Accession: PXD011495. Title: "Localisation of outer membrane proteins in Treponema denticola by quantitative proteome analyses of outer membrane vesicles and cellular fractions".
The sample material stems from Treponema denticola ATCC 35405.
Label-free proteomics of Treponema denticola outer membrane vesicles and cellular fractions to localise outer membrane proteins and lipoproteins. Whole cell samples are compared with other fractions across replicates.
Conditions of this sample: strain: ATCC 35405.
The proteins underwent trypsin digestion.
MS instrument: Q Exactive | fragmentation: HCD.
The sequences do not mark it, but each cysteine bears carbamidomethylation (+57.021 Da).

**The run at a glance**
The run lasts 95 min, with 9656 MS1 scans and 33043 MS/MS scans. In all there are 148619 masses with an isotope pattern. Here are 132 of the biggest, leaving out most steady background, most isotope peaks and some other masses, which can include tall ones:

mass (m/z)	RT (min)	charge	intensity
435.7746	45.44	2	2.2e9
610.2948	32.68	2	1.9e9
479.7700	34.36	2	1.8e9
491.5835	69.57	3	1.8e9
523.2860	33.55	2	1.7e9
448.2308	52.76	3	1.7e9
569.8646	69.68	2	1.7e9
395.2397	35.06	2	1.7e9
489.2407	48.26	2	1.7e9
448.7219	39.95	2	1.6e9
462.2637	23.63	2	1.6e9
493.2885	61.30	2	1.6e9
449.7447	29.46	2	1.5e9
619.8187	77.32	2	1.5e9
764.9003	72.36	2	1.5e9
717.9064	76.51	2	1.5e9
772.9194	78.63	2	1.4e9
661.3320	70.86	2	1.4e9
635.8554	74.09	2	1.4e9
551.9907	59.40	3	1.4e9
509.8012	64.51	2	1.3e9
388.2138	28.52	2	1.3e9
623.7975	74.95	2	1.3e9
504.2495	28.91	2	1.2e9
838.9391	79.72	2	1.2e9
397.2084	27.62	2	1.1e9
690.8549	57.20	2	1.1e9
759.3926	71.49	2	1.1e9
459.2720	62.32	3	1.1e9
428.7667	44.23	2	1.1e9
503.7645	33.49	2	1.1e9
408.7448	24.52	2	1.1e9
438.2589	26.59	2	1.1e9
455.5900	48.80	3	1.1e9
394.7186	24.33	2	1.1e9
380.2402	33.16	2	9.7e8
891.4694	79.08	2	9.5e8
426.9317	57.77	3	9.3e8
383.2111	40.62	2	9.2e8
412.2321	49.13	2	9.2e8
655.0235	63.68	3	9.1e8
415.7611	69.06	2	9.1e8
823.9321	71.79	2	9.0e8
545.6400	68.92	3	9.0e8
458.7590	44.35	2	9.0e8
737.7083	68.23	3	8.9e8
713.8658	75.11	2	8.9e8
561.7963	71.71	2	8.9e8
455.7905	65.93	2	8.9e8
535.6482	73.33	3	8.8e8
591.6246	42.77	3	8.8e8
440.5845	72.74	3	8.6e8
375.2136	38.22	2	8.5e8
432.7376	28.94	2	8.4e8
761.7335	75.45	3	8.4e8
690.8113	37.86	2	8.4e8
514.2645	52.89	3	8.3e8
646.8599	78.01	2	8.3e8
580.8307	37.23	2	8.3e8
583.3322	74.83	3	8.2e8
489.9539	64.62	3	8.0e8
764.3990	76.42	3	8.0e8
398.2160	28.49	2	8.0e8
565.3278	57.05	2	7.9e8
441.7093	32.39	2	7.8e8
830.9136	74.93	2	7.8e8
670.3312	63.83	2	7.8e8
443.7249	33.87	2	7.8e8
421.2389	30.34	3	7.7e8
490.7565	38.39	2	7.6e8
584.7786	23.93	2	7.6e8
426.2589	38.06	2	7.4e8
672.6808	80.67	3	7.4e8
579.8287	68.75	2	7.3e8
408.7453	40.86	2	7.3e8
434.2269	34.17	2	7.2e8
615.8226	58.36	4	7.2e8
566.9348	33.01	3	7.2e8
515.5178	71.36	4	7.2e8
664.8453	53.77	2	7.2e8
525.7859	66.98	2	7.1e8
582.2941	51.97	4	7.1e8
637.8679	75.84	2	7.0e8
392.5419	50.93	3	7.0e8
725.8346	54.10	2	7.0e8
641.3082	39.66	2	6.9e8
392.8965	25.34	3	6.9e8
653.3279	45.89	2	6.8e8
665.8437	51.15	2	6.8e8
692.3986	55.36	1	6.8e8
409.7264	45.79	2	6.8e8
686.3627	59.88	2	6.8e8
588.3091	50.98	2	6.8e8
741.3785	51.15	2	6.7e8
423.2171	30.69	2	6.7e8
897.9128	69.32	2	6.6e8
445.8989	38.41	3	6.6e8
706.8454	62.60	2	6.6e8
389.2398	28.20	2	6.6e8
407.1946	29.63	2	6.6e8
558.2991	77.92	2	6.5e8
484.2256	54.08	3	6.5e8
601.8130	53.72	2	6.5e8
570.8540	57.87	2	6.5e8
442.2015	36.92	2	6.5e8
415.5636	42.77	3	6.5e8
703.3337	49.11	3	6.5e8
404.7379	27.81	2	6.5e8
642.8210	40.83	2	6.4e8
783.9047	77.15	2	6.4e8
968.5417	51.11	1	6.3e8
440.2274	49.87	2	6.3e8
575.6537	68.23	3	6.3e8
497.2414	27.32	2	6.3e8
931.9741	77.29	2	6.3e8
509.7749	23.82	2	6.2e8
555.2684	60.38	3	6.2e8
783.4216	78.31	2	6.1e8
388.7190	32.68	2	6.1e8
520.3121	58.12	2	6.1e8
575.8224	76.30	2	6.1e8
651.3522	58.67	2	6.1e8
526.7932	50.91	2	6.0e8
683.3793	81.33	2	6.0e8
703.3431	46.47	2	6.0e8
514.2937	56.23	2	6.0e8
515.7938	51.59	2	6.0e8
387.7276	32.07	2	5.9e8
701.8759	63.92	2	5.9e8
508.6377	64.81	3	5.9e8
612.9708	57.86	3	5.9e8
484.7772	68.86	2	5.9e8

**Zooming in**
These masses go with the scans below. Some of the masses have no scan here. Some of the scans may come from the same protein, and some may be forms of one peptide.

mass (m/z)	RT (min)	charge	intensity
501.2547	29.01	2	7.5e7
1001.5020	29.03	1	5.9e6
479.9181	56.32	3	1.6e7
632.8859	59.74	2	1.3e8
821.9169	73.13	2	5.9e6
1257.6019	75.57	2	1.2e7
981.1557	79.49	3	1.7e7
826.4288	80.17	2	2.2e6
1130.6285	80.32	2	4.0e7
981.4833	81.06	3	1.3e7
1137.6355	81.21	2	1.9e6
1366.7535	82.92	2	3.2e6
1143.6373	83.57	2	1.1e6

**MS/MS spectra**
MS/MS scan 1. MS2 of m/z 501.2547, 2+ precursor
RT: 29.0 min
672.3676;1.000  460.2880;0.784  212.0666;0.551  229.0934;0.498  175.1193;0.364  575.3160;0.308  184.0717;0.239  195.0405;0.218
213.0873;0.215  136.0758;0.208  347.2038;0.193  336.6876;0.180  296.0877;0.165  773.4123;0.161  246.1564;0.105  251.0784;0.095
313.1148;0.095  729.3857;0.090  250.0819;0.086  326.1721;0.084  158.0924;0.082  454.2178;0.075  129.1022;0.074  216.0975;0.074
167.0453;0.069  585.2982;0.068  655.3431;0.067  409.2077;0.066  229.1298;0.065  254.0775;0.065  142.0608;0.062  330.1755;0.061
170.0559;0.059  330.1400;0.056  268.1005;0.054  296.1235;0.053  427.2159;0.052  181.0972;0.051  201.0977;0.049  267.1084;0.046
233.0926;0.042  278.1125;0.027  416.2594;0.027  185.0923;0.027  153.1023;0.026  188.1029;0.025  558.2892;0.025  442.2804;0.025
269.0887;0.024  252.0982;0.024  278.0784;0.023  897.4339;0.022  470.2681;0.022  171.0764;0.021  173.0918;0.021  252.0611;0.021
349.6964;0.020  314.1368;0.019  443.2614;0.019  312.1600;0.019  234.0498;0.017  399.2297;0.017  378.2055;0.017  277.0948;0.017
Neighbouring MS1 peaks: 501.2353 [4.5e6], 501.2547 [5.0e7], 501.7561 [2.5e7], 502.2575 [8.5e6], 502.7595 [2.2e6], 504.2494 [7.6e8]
Explained peaks:
* 175.1193 = y1
* 246.1564 = y2
* 347.2038 = y3
* 460.2880 = y4
* 575.3160 = y5
* 672.3676 = y6
* 336.6876 = y6++
* 773.4123 = y7
* 229.0934 = b2
* 330.1400 = b3
* 158.0924 = y1-NH3
* 229.1298 = y2-NH3
* 330.1755 = y3-NH3
* 442.2804 = y4-H2O
* 443.2614 = y4-NH3
* 558.2892 = y5-NH3
* 655.3431 = y6-NH3
* 378.2055 = y7-H2O++
* 212.0666 = b2-NH3
* 313.1148 = b3-NH3
* 201.0977 = a2
* 173.0918 = internal-TA
* 185.0923 = internal-PD-CO
* 188.1029 = internal-NT-CO
* 213.0873 = internal-PD
* 216.0975 = internal-NT
* 296.1235 = internal-TPD-H2O
* 314.1368 = internal-TPD
* 326.1721 = internal-PDL
* 427.2159 = internal-TPDL
Top candidate: NNTPDLTAR - 99%
Protein: SsuA/THI5-like domain-containing protein (TDE_0212, Q73R79)

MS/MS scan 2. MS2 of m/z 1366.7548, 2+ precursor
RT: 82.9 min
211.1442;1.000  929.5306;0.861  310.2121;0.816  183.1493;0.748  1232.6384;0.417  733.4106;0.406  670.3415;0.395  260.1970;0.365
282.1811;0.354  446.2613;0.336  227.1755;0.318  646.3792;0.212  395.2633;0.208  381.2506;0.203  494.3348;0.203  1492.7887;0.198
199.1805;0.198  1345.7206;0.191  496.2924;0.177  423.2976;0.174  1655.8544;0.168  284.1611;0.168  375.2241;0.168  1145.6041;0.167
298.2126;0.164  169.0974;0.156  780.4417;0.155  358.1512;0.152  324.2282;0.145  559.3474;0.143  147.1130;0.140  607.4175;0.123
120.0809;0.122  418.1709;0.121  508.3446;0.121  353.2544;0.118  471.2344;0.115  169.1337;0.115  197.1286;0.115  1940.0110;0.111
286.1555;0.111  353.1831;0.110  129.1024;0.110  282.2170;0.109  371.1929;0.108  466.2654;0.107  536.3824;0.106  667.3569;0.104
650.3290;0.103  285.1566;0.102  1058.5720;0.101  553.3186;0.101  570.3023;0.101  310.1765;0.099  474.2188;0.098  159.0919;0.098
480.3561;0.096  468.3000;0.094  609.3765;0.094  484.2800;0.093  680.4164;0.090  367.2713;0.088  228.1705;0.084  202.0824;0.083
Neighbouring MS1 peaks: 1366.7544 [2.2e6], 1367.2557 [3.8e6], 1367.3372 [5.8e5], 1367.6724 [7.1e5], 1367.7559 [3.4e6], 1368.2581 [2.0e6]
Explained peaks:
* 147.1130 = y1
* 260.1970 = y2
* 375.2241 = y3
* 446.2613 = y4
* 559.3474 = y5
* 646.3792 = y6
* 733.4106 = y7
* 929.5306 = y9
* 1058.5720 = y10
* 1145.6041 = y11
* 1232.6384 = y12
* 1345.7206 = y13
* 1492.7887 = y14
* 1655.8544 = y15
* 1940.0110 = y18
* 227.1755 = b2
* 298.2126 = b3
* 395.2633 = b4
* 508.3446 = b5
* 607.4175 = b6
* 129.1024 = y1-H2O
* 199.1805 = a2
* 367.2713 = a4
* 480.3561 = a5
* 169.0974 = internal-AP
* 169.1337 = internal-PV-CO
* 183.1493 = internal-PI-CO
* 197.1286 = internal-PV
* 211.1442 = internal-PI
* 282.1811 = internal-LAP
* 284.1611 = internal-PVS
* 285.1566 = internal-GNL
* 286.1555 = internal-VW
* 310.2121 = internal-PIV
* 358.1512 = internal-WGN
* 371.1929 = internal-PVSS
* 381.2506 = internal-APIV
* 471.2344 = internal-WGNL
* 484.2800 = internal-PVSSI
* 496.2924 = internal-PIVW
* 667.3569 = internal-PIVWGN
* 120.0809 = imm(F)
* 159.0919 = imm(W)
Top candidate: LLAPIVWGNLYFISSEPVSSIADLK - 99%
Protein: SsuA/THI5-like domain-containing protein (TDE_0212, Q73R79)

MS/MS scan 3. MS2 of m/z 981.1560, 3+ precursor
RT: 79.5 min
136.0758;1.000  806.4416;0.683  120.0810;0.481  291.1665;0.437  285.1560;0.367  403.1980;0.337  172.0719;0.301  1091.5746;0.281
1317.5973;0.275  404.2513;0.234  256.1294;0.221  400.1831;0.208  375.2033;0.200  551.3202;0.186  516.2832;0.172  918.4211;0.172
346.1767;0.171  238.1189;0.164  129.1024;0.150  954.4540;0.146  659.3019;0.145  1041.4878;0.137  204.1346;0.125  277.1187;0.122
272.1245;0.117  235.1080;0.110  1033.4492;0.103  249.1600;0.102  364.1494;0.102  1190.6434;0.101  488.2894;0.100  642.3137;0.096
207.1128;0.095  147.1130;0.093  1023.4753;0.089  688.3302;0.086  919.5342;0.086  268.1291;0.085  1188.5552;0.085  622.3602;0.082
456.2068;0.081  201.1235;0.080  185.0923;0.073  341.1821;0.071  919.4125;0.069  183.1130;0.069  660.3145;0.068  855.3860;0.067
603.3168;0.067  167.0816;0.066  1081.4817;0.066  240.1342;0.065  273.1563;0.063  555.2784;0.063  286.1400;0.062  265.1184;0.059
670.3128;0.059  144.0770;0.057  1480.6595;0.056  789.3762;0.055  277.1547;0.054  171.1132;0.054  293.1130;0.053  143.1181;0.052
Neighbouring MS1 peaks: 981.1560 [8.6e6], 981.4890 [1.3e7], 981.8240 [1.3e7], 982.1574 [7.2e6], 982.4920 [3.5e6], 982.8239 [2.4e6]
Explained peaks:
* 147.1130 = y1
* 204.1346 = y2
* 291.1665 = y3
* 404.2513 = y4
* 551.3202 = y5
* 622.3602 = y6
* 806.4416 = y8
* 919.5342 = y9
* 1091.5746 = y11
* 1190.6434 = y12
* 172.0719 = b2
* 285.1560 = b3
* 400.1831 = b4
* 855.3860 = b8
* 954.4540 = b9
* 1041.4878 = b10
* 1188.5552 = b11
* 1317.5973 = b12
* 659.3019 = b12++
* 1480.6595 = b13
* 129.1024 = y1-H2O
* 273.1563 = y3-H2O
* 268.1291 = b3-NH3
* 1023.4753 = b10-H2O
* 144.0770 = a2
* 143.1181 = internal-GI-CO
* 167.0816 = internal-PS-H2O
* 171.1132 = internal-GI
* 183.1130 = internal-LS-H2O
* 185.0923 = internal-PS
* 201.1235 = internal-LS
* 207.1128 = internal-SF-CO
* 235.1080 = internal-SF
* 238.1189 = internal-PSA-H2O
* 249.1600 = internal-YL-CO
* 256.1294 = internal-PSA
* 265.1184 = internal-EY-CO
* 272.1245 = internal-VGD
* 277.1187 = internal-FE
* 277.1547 = internal-YL
* 286.1400 = internal-GID
* 293.1130 = internal-EY
* 341.1821 = internal-PDK
* 364.1494 = internal-SFE
* 403.1980 = internal-PSAF
* 456.2068 = internal-DPDK
* 516.2832 = internal-PSAFI
* 555.2784 = internal-PDKDV
* 603.3168 = internal-PSAFIS
* 642.3137 = internal-PDKDVS
* 120.0810 = imm(F)
* 136.0758 = imm(Y)
Top candidate: NGIDPDKDVSFEYLSAVGDIPSAFISGK - 99%
Protein: SsuA/THI5-like domain-containing protein (TDE_0212, Q73R79)

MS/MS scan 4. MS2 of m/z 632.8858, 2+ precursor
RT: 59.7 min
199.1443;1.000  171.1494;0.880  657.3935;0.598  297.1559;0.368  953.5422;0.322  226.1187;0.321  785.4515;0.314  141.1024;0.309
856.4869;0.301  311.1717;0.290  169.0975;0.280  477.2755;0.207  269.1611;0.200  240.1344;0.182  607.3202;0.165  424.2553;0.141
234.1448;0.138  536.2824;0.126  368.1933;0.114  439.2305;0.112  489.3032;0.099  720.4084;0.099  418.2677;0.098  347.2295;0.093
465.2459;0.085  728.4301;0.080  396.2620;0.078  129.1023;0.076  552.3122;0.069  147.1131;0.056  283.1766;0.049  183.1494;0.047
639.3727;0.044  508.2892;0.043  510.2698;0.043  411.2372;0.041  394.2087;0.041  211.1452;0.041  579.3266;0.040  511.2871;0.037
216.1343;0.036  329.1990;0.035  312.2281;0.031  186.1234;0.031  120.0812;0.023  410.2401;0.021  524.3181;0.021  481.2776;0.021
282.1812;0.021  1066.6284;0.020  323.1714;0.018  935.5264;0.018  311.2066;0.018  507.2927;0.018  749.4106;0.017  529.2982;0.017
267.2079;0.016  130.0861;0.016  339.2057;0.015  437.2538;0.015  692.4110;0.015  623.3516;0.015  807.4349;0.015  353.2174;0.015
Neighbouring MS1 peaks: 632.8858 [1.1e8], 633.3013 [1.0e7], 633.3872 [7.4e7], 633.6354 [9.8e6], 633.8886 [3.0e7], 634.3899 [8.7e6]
Explained peaks:
* 147.1131 = y1
* 234.1448 = y2
* 347.2295 = y3
* 418.2677 = y4
* 489.3032 = y5
* 657.3935 = y7
* 329.1990 = y7++
* 728.4301 = y8
* 785.4515 = y9
* 856.4869 = y10
* 953.5422 = y11
* 477.2755 = y11++
* 1066.6284 = y12
* 199.1443 = b2
* 312.2281 = b3
* 129.1023 = y1-H2O
* 130.0861 = y1-NH3
* 216.1343 = y2-H2O
* 935.5264 = y11-H2O
* 171.1494 = a2
* 141.1024 = internal-PA-CO
* 169.0975 = internal-PA
* 183.1494 = internal-LP-CO
* 211.1452 = internal-LP
* 226.1187 = internal-PAG
* 240.1344 = internal-APA
* 282.1812 = internal-LPA
* 297.1559 = internal-PAGA
* 311.1717 = internal-APAA
* 339.2057 = internal-LPAG
* 394.2087 = internal-PAGAP
* 424.2553 = internal-PAAAL
* 465.2459 = internal-PAGAPA
* 511.2871 = internal-PAAALS
Top candidate: VVLPAGAPAAALSK - 99%
Protein: SsuA/THI5-like domain-containing protein (TDE_0212, Q73R79)

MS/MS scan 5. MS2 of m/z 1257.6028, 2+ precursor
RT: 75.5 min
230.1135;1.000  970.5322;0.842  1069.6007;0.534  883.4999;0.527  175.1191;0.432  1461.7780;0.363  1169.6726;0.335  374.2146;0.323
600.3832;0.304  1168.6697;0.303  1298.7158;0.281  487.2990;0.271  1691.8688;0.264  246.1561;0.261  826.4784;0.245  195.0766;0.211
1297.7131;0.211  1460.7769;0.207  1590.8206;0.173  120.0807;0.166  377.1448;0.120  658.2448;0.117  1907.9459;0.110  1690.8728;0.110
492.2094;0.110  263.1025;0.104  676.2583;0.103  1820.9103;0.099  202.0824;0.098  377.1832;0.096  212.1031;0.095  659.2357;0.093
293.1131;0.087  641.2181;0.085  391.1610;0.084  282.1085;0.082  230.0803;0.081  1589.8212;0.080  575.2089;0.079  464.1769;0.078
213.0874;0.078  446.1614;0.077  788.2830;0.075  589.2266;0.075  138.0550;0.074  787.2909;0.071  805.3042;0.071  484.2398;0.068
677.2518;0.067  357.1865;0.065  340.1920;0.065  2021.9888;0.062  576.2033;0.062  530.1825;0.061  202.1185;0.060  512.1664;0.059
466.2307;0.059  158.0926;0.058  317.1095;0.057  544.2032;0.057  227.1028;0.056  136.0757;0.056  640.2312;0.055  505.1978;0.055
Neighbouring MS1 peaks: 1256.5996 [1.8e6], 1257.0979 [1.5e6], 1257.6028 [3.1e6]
Explained peaks:
* 175.1191 = y1
* 246.1561 = y2
* 374.2146 = y3
* 487.2990 = y4
* 600.3832 = y5
* 826.4784 = y7
* 883.4999 = y8
* 970.5322 = y9
* 1069.6007 = y10
* 1168.6697 = y11
* 1297.7131 = y12
* 1460.7769 = y13
* 1589.8212 = y14
* 1690.8728 = y15
* 230.1135 = b2
* 377.1832 = b3
* 492.2094 = b4
* 158.0926 = y1-NH3
* 357.1865 = y3-NH3
* 212.1031 = b2-H2O
* 213.0874 = b2-NH3
* 589.2266 = b5-NH3
* 676.2583 = b6-NH3
* 805.3042 = b7-NH3
* 202.1185 = a2
* 202.0824 = internal-NS
* 227.1028 = internal-PE
* 263.1025 = internal-FD
* 293.1131 = internal-EY
* 317.1095 = internal-DNS
* 377.1448 = internal-FDN
* 391.1610 = internal-QFD
* 464.1769 = internal-FDNS
* 120.0807 = imm(F)
* 136.0757 = imm(Y)
* 1169.6726 = y11 iso1
* 1298.7158 = y12 iso1
* 1461.7780 = y13 iso1
* 1590.8206 = y14 iso1
* 1691.8688 = y15 iso1
Top candidate: TQFDNSETEYEVVSGPELLQAR via the M+2 peak - 95%; TQFDN(+0.98)SETEYEVVSGPELLQAR via the M+1 peak - 5%
The 1 Da shift has two readings: isotope or deamidation.
Protein: SsuA/THI5-like domain-containing protein (TDE_0212, Q73R79)

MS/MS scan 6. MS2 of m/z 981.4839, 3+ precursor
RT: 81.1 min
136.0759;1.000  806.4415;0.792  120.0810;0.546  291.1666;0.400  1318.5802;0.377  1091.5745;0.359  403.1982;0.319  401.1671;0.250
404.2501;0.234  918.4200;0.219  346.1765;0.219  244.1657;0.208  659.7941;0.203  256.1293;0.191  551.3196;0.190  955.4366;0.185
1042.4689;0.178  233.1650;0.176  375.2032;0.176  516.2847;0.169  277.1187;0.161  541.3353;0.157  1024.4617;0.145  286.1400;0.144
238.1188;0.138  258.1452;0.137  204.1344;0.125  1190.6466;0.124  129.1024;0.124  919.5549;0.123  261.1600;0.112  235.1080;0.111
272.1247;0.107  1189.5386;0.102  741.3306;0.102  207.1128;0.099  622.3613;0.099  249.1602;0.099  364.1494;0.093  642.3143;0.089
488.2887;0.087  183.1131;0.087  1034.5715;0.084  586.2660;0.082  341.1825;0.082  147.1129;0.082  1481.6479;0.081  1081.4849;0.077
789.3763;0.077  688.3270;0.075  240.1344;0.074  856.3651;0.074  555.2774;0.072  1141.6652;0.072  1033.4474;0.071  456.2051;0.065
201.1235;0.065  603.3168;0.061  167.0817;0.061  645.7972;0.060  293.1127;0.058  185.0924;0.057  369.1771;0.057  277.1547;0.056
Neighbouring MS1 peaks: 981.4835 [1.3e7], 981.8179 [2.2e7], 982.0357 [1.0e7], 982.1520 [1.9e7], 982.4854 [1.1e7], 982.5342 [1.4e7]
Against scan 3, the neutral mass is about 0.98 Da heavier. The peaks in common include that scan's y2, y3, y4, y5, y6, y8, y11 and y12. Shifted by that mass: scan 3's b3 to 286.1400, b4 to 401.1671, b8 to 856.3651, b9 to 955.4366, b10 to 1042.4689.
Explained peaks:
* 147.1129 = y1
* 204.1344 = y2
* 291.1666 = y3
* 404.2501 = y4
* 551.3196 = y5
* 622.3613 = y6
* 806.4415 = y8
* 1091.5745 = y11
* 1190.6466 = y12
* 286.1400 = b3
* 401.1671 = b4
* 856.3651 = b8
* 955.4366 = b9
* 1042.4689 = b10
* 1189.5386 = b11
* 1318.5802 = b12
* 659.7941 = b12++
* 1481.6479 = b13
* 129.1024 = y1-H2O
* 1024.4617 = b10-H2O
* 586.2660 = b11-H2O++
* 258.1452 = a3
* 167.0817 = internal-PS-H2O
* 183.1131 = internal-LS-H2O
* 185.0924 = internal-PS
* 201.1235 = internal-LS
* 207.1128 = internal-SF-CO
* 233.1650 = internal-FI-CO
* 235.1080 = internal-SF
* 238.1188 = internal-PSA-H2O
* 249.1602 = internal-YL-CO
* 256.1293 = internal-PSA
* 261.1600 = internal-FI
* 272.1247 = internal-VGD
* 277.1187 = internal-FE
* 277.1547 = internal-YL
* 293.1127 = internal-EY
* 341.1825 = internal-PDK
* 364.1494 = internal-SFE
* 403.1982 = internal-PSAF
* 516.2847 = internal-PSAFI
* 555.2774 = internal-PDKDV
* 603.3168 = internal-PSAFIS
* 642.3143 = internal-PDKDVS
* 120.0810 = imm(F)
* 136.0759 = imm(Y)
Top candidate: N(+0.98)GIDPDKDVSFEYLSAVGDIPSAFISGK - 98%
Protein: SsuA/THI5-like domain-containing protein (TDE_0212, Q73R79)

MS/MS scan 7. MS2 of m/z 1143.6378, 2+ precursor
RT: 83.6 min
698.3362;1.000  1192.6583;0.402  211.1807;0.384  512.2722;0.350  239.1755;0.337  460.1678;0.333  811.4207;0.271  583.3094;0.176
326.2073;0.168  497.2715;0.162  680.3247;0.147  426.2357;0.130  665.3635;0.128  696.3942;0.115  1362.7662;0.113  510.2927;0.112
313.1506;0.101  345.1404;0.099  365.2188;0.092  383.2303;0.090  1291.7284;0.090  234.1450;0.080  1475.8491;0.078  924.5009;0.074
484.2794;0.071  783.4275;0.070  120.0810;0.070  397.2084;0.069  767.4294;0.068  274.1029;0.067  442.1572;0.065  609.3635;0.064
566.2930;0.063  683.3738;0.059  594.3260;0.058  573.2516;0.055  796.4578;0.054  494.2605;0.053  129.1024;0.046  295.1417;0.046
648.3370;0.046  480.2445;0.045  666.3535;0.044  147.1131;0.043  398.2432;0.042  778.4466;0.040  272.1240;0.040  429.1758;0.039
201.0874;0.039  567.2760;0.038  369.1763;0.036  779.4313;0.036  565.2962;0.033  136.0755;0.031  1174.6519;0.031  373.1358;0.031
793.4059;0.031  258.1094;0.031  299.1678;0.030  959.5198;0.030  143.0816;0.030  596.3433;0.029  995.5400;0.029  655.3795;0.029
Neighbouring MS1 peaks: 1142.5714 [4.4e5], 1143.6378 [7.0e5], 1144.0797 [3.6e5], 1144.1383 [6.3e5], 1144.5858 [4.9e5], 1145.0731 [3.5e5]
Explained peaks:
* 147.1131 = y1
* 234.1450 = y2
* 397.2084 = y3
* 510.2927 = y4
* 609.3635 = y5
* 696.3942 = y6
* 767.4294 = y7
* 1192.6583 = y11
* 1291.7284 = y12
* 1362.7662 = y13
* 1475.8491 = y14
* 239.1755 = b2
* 326.2073 = b3
* 383.2303 = b4
* 512.2722 = b5
* 583.3094 = b6
* 698.3362 = b7
* 811.4207 = b8
* 924.5009 = b9
* 995.5400 = b10
* 129.1024 = y1-H2O
* 1174.6519 = y11-H2O
* 365.2188 = b4-H2O
* 494.2605 = b5-H2O
* 565.2962 = b6-H2O
* 680.3247 = b7-H2O
* 793.4059 = b8-H2O
* 211.1807 = a2
* 484.2794 = a5
* 783.4275 = a8
* 201.0874 = internal-EA
* 258.1094 = internal-GEA
* 274.1029 = internal-SGE
* 295.1417 = internal-PTN-H2O
* 313.1506 = internal-PTN
* 345.1404 = internal-SGEA
* 373.1358 = internal-GEAD
* 426.2357 = internal-PTNL
* 497.2715 = internal-PTNLA
* 136.0755 = imm(Y)
Top candidate: (+26.02)-VLSGEADIIAVPTNLASVLYSK - 90%
Protein: SsuA/THI5-like domain-containing protein (TDE_0212, Q73R79)

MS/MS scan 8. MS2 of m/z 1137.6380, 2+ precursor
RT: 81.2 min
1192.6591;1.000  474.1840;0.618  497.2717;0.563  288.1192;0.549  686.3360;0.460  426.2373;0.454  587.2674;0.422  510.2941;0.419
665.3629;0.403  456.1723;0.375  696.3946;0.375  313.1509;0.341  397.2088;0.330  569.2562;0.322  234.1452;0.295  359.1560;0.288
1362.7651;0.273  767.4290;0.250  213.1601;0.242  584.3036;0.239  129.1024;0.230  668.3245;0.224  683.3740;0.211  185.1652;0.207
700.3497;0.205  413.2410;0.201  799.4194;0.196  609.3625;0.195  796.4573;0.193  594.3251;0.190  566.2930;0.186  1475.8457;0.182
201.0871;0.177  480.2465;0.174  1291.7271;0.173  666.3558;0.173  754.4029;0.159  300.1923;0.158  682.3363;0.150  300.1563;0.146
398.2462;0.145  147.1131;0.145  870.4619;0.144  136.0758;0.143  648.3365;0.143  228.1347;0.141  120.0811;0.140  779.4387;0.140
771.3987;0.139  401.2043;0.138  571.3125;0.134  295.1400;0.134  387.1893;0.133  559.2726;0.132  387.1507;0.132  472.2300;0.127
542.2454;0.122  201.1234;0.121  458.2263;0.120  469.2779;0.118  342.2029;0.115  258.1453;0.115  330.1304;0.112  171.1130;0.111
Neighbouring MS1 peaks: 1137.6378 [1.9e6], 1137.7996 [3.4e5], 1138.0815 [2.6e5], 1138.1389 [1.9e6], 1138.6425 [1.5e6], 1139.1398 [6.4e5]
Against scan 7, this peptide measures about 12.00 Da lighter. The peaks in common include scan 7's y4, y5, y6, y7, y11, y12, y13 and y14. Moved by the same mass: scan 7's b6 to 571.3125, b7 to 686.3360, b8 to 799.4194.
Explained peaks:
* 147.1131 = y1
* 234.1452 = y2
* 397.2088 = y3
* 510.2941 = y4
* 609.3625 = y5
* 696.3946 = y6
* 767.4290 = y7
* 1192.6591 = y11
* 1291.7271 = y12
* 1362.7651 = y13
* 1475.8457 = y14
* 213.1601 = b2
* 300.1923 = b3
* 571.3125 = b6
* 686.3360 = b7
* 799.4194 = b8
* 129.1024 = y1-H2O
* 668.3245 = b7-H2O
* 185.1652 = a2
* 258.1453 = internal-LSG
* 288.1192 = internal-SGE(+14.02)
* 295.1400 = internal-PTN-H2O
* 300.1563 = internal-ADI
* 313.1509 = internal-PTN
* 330.1304 = internal-E(+14.02)AD
* 342.2029 = internal-DII
* 359.1560 = internal-SGE(+14.02)A
* 387.1507 = internal-GE(+14.02)AD
* 401.2043 = internal-LSGE(+14.02)
* 413.2410 = internal-ADII
* 426.2373 = internal-PTNL
* 497.2717 = internal-PTNLA
* 584.3036 = internal-PTNLAS
* 136.0758 = imm(Y)
Top candidate: VLSGE(+14.02)ADIIAVPTNLASVLYSK - 85%; something unlisted - 15%
Protein: SsuA/THI5-like domain-containing protein (TDE_0212, Q73R79)

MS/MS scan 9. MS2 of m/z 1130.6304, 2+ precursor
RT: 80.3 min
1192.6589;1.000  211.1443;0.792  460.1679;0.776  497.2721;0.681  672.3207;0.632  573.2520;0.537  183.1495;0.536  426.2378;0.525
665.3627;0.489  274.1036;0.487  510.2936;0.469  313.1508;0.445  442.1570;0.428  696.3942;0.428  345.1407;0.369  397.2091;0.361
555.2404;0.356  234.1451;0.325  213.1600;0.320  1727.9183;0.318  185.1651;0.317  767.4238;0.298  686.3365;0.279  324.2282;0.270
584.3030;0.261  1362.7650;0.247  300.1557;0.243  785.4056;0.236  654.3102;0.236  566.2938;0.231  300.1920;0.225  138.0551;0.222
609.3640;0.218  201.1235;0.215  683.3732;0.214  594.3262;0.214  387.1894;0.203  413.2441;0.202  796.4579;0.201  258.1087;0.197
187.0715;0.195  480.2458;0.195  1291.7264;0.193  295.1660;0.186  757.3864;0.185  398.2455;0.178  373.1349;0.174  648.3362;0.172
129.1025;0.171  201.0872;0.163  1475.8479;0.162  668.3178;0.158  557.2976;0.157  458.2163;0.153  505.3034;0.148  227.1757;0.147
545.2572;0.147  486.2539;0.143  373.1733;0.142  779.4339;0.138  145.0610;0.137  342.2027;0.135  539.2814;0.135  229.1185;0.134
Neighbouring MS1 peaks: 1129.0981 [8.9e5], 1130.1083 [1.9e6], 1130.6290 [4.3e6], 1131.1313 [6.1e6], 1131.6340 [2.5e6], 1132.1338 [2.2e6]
Against scan 8, the neutral mass is about 14.02 Da lighter. The peaks in common include scan 8's y4, y5, y6, y7, y11, y12, y13 and y14. Moved by the same mass: scan 8's b6 to 557.2976, b7 to 672.3207, b8 to 785.4056.
Explained peaks:
* 234.1451 = y2
* 397.2091 = y3
* 510.2936 = y4
* 609.3640 = y5
* 696.3942 = y6
* 767.4238 = y7
* 1192.6589 = y11
* 1291.7264 = y12
* 1362.7650 = y13
* 1475.8479 = y14
* 213.1600 = b2
* 300.1920 = b3
* 486.2539 = b5
* 557.2976 = b6
* 672.3207 = b7
* 785.4056 = b8
* 129.1025 = y1-H2O
* 539.2814 = b6-H2O
* 654.3102 = b7-H2O
* 185.1651 = a2
* 258.1087 = internal-GEA
* 274.1036 = internal-SGE
* 300.1557 = internal-ADI
* 313.1508 = internal-PTN
* 342.2027 = internal-DII
* 345.1407 = internal-SGEA
* 373.1349 = internal-GEAD
* 387.1894 = internal-LSGE
* 426.2378 = internal-PTNL
* 497.2721 = internal-PTNLA
* 584.3030 = internal-PTNLAS
Top candidate: VLSGEADIIAVPTNLASVLYSK - 99%
Protein: SsuA/THI5-like domain-containing protein (TDE_0212, Q73R79)

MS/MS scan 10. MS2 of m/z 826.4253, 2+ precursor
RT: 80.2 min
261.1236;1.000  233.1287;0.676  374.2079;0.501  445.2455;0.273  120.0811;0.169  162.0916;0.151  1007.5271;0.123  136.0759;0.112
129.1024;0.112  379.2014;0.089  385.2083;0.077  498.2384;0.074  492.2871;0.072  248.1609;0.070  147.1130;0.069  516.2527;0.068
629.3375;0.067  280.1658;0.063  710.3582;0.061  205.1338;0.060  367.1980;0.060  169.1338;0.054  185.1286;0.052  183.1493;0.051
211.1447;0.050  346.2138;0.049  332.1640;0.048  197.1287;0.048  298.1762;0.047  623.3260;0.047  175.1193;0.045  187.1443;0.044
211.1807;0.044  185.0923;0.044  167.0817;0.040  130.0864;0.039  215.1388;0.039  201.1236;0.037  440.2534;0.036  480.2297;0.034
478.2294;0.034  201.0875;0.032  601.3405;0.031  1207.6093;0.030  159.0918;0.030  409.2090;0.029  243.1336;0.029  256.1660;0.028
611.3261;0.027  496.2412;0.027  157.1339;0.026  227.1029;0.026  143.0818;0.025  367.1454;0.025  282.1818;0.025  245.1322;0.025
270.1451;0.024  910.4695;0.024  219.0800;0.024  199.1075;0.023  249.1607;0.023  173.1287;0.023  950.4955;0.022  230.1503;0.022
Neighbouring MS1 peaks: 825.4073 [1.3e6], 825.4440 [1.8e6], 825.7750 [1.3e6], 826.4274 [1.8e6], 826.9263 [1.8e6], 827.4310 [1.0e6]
Explained peaks:
* 147.1130 = y1
* 248.1609 = y2
* 379.2014 = y3
* 492.2871 = y4
* 623.3260 = y5
* 710.3582 = y6
* 910.4695 = y8
* 1007.5271 = y9
* 1207.6093 = y11
* 261.1236 = b2
* 374.2079 = b3
* 445.2455 = b4
* 129.1024 = y1-H2O
* 130.0864 = y1-NH3
* 230.1503 = y2-H2O
* 162.0916 = a1
* 233.1287 = a2
* 346.2138 = a3
* 143.0818 = internal-AA
* 157.1339 = internal-AL-CO
* 167.0817 = internal-PS-H2O
* 173.1287 = internal-SL-CO
* 185.0923 = internal-PS
* 185.1286 = internal-AL
* 199.1075 = internal-EP-CO
* 201.0875 = internal-AE
* 201.1236 = internal-SL
* 219.0800 = internal-SM
* 227.1029 = internal-EP
* 245.1322 = internal-MI
* 256.1660 = internal-ALA
* 280.1658 = internal-PSL-H2O
* 298.1762 = internal-PSL
* 332.1640 = internal-LSM
* 385.2083 = internal-LAAE
* 516.2527 = internal-PSLSM
* 629.3375 = internal-PSLSMI
* 136.0759 = imm(Y)
Top candidate: (+26.02)-YALAAEPSLSMIMTK - 90%
Protein: SsuA/THI5-like domain-containing protein (TDE_0212, Q73R79)

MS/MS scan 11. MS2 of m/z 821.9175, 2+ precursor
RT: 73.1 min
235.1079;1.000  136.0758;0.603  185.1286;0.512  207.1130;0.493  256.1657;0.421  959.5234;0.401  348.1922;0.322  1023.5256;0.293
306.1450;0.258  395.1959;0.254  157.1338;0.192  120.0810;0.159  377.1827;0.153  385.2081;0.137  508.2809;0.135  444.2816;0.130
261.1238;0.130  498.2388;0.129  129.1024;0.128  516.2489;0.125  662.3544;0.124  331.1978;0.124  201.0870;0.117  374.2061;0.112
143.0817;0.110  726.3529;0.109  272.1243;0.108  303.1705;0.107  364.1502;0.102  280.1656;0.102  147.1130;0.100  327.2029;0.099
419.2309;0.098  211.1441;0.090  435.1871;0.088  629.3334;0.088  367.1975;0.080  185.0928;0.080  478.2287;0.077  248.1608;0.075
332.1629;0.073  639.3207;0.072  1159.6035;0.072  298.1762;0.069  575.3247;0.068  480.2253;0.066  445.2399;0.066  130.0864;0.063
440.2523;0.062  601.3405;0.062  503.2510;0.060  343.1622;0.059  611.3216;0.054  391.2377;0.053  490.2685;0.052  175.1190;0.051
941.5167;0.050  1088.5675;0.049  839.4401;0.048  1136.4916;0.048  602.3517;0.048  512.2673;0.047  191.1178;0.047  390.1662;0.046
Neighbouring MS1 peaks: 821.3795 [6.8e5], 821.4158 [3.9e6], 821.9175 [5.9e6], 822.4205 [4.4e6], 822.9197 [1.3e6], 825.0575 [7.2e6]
Explained peaks:
* 147.1130 = y1
* 248.1608 = y2
* 395.1959 = y3
* 508.2809 = y4
* 639.3207 = y5
* 726.3529 = y6
* 839.4401 = y7
* 1023.5256 = y9
* 512.2673 = y9++
* 235.1079 = b2
* 348.1922 = b3
* 419.2309 = b4
* 490.2685 = b5
* 129.1024 = y1-H2O
* 130.0864 = y1-NH3
* 331.1978 = y3-CH4SO
* 377.1827 = y3-H2O
* 444.2816 = y4-CH4SO
* 575.3247 = y5-CH4SO
* 662.3544 = y6-CH4SO
* 959.5234 = y9-CH4SO
* 1088.5675 = y10-CH4SO
* 1159.6035 = y11-CH4SO
* 207.1130 = a2
* 391.2377 = a4
* 143.0817 = internal-AA
* 157.1338 = internal-AL-CO
* 185.0928 = internal-PS
* 185.1286 = internal-AL
* 201.0870 = internal-AE
* 256.1657 = internal-ALA
* 272.1243 = internal-AAE
* 280.1656 = internal-PSL-H2O
* 298.1762 = internal-PSL
* 327.2029 = internal-ALAA
* 332.1629 = internal-LSM
* 385.2081 = internal-LAAE
* 516.2489 = internal-PSLSM
* 629.3334 = internal-PSLSMI
* 136.0758 = imm(Y)
Top candidate: YALAAEPSLSMIM(+15.99)TK via the M+1 peak - 99%
Protein: SsuA/THI5-like domain-containing protein (TDE_0212, Q73R79)

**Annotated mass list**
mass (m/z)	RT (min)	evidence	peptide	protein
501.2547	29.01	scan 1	NNTPDLTAR	SsuA/THI5-like domain-containing protein (Q73R79)
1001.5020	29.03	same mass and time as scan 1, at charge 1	NNTPDLTAR	SsuA/THI5-like domain-containing protein (Q73R79)
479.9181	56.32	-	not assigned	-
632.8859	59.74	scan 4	VVLPAGAPAAALSK	SsuA/THI5-like domain-containing protein (Q73R79)
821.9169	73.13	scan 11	YALAAEPSLSMIM(+15.99)TK via the M+1 peak	SsuA/THI5-like domain-containing protein (Q73R79)
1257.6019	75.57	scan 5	TQFDNSETEYEVVSGPELLQAR via the M+2 peak	SsuA/THI5-like domain-containing protein (Q73R79)
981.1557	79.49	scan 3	NGIDPDKDVSFEYLSAVGDIPSAFISGK	SsuA/THI5-like domain-containing protein (Q73R79)
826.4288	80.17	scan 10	(+26.02)-YALAAEPSLSMIMTK	SsuA/THI5-like domain-containing protein (Q73R79)
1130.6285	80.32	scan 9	VLSGEADIIAVPTNLASVLYSK	SsuA/THI5-like domain-containing protein (Q73R79)
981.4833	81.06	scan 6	N(+0.98)GIDPDKDVSFEYLSAVGDIPSAFISGK	SsuA/THI5-like domain-containing protein (Q73R79)
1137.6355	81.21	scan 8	VLSGE(+14.02)ADIIAVPTNLASVLYSK	SsuA/THI5-like domain-containing protein (Q73R79)
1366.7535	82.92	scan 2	LLAPIVWGNLYFISSEPVSSIADLK	SsuA/THI5-like domain-containing protein (Q73R79)
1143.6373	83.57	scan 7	(+26.02)-VLSGEADIIAVPTNLASVLYSK	SsuA/THI5-like domain-containing protein (Q73R79)

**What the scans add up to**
- Scans 1, 2, 3, 4, 5, 6, 7, 8, 9, 10 and 11: 7 peptides of SsuA/THI5-like domain-containing protein (TDE_0212, Q73R79). These scans cover residues 36-49, 55-98, 104-128, 138-146, 152-179 and 182-196 of its 325 residues.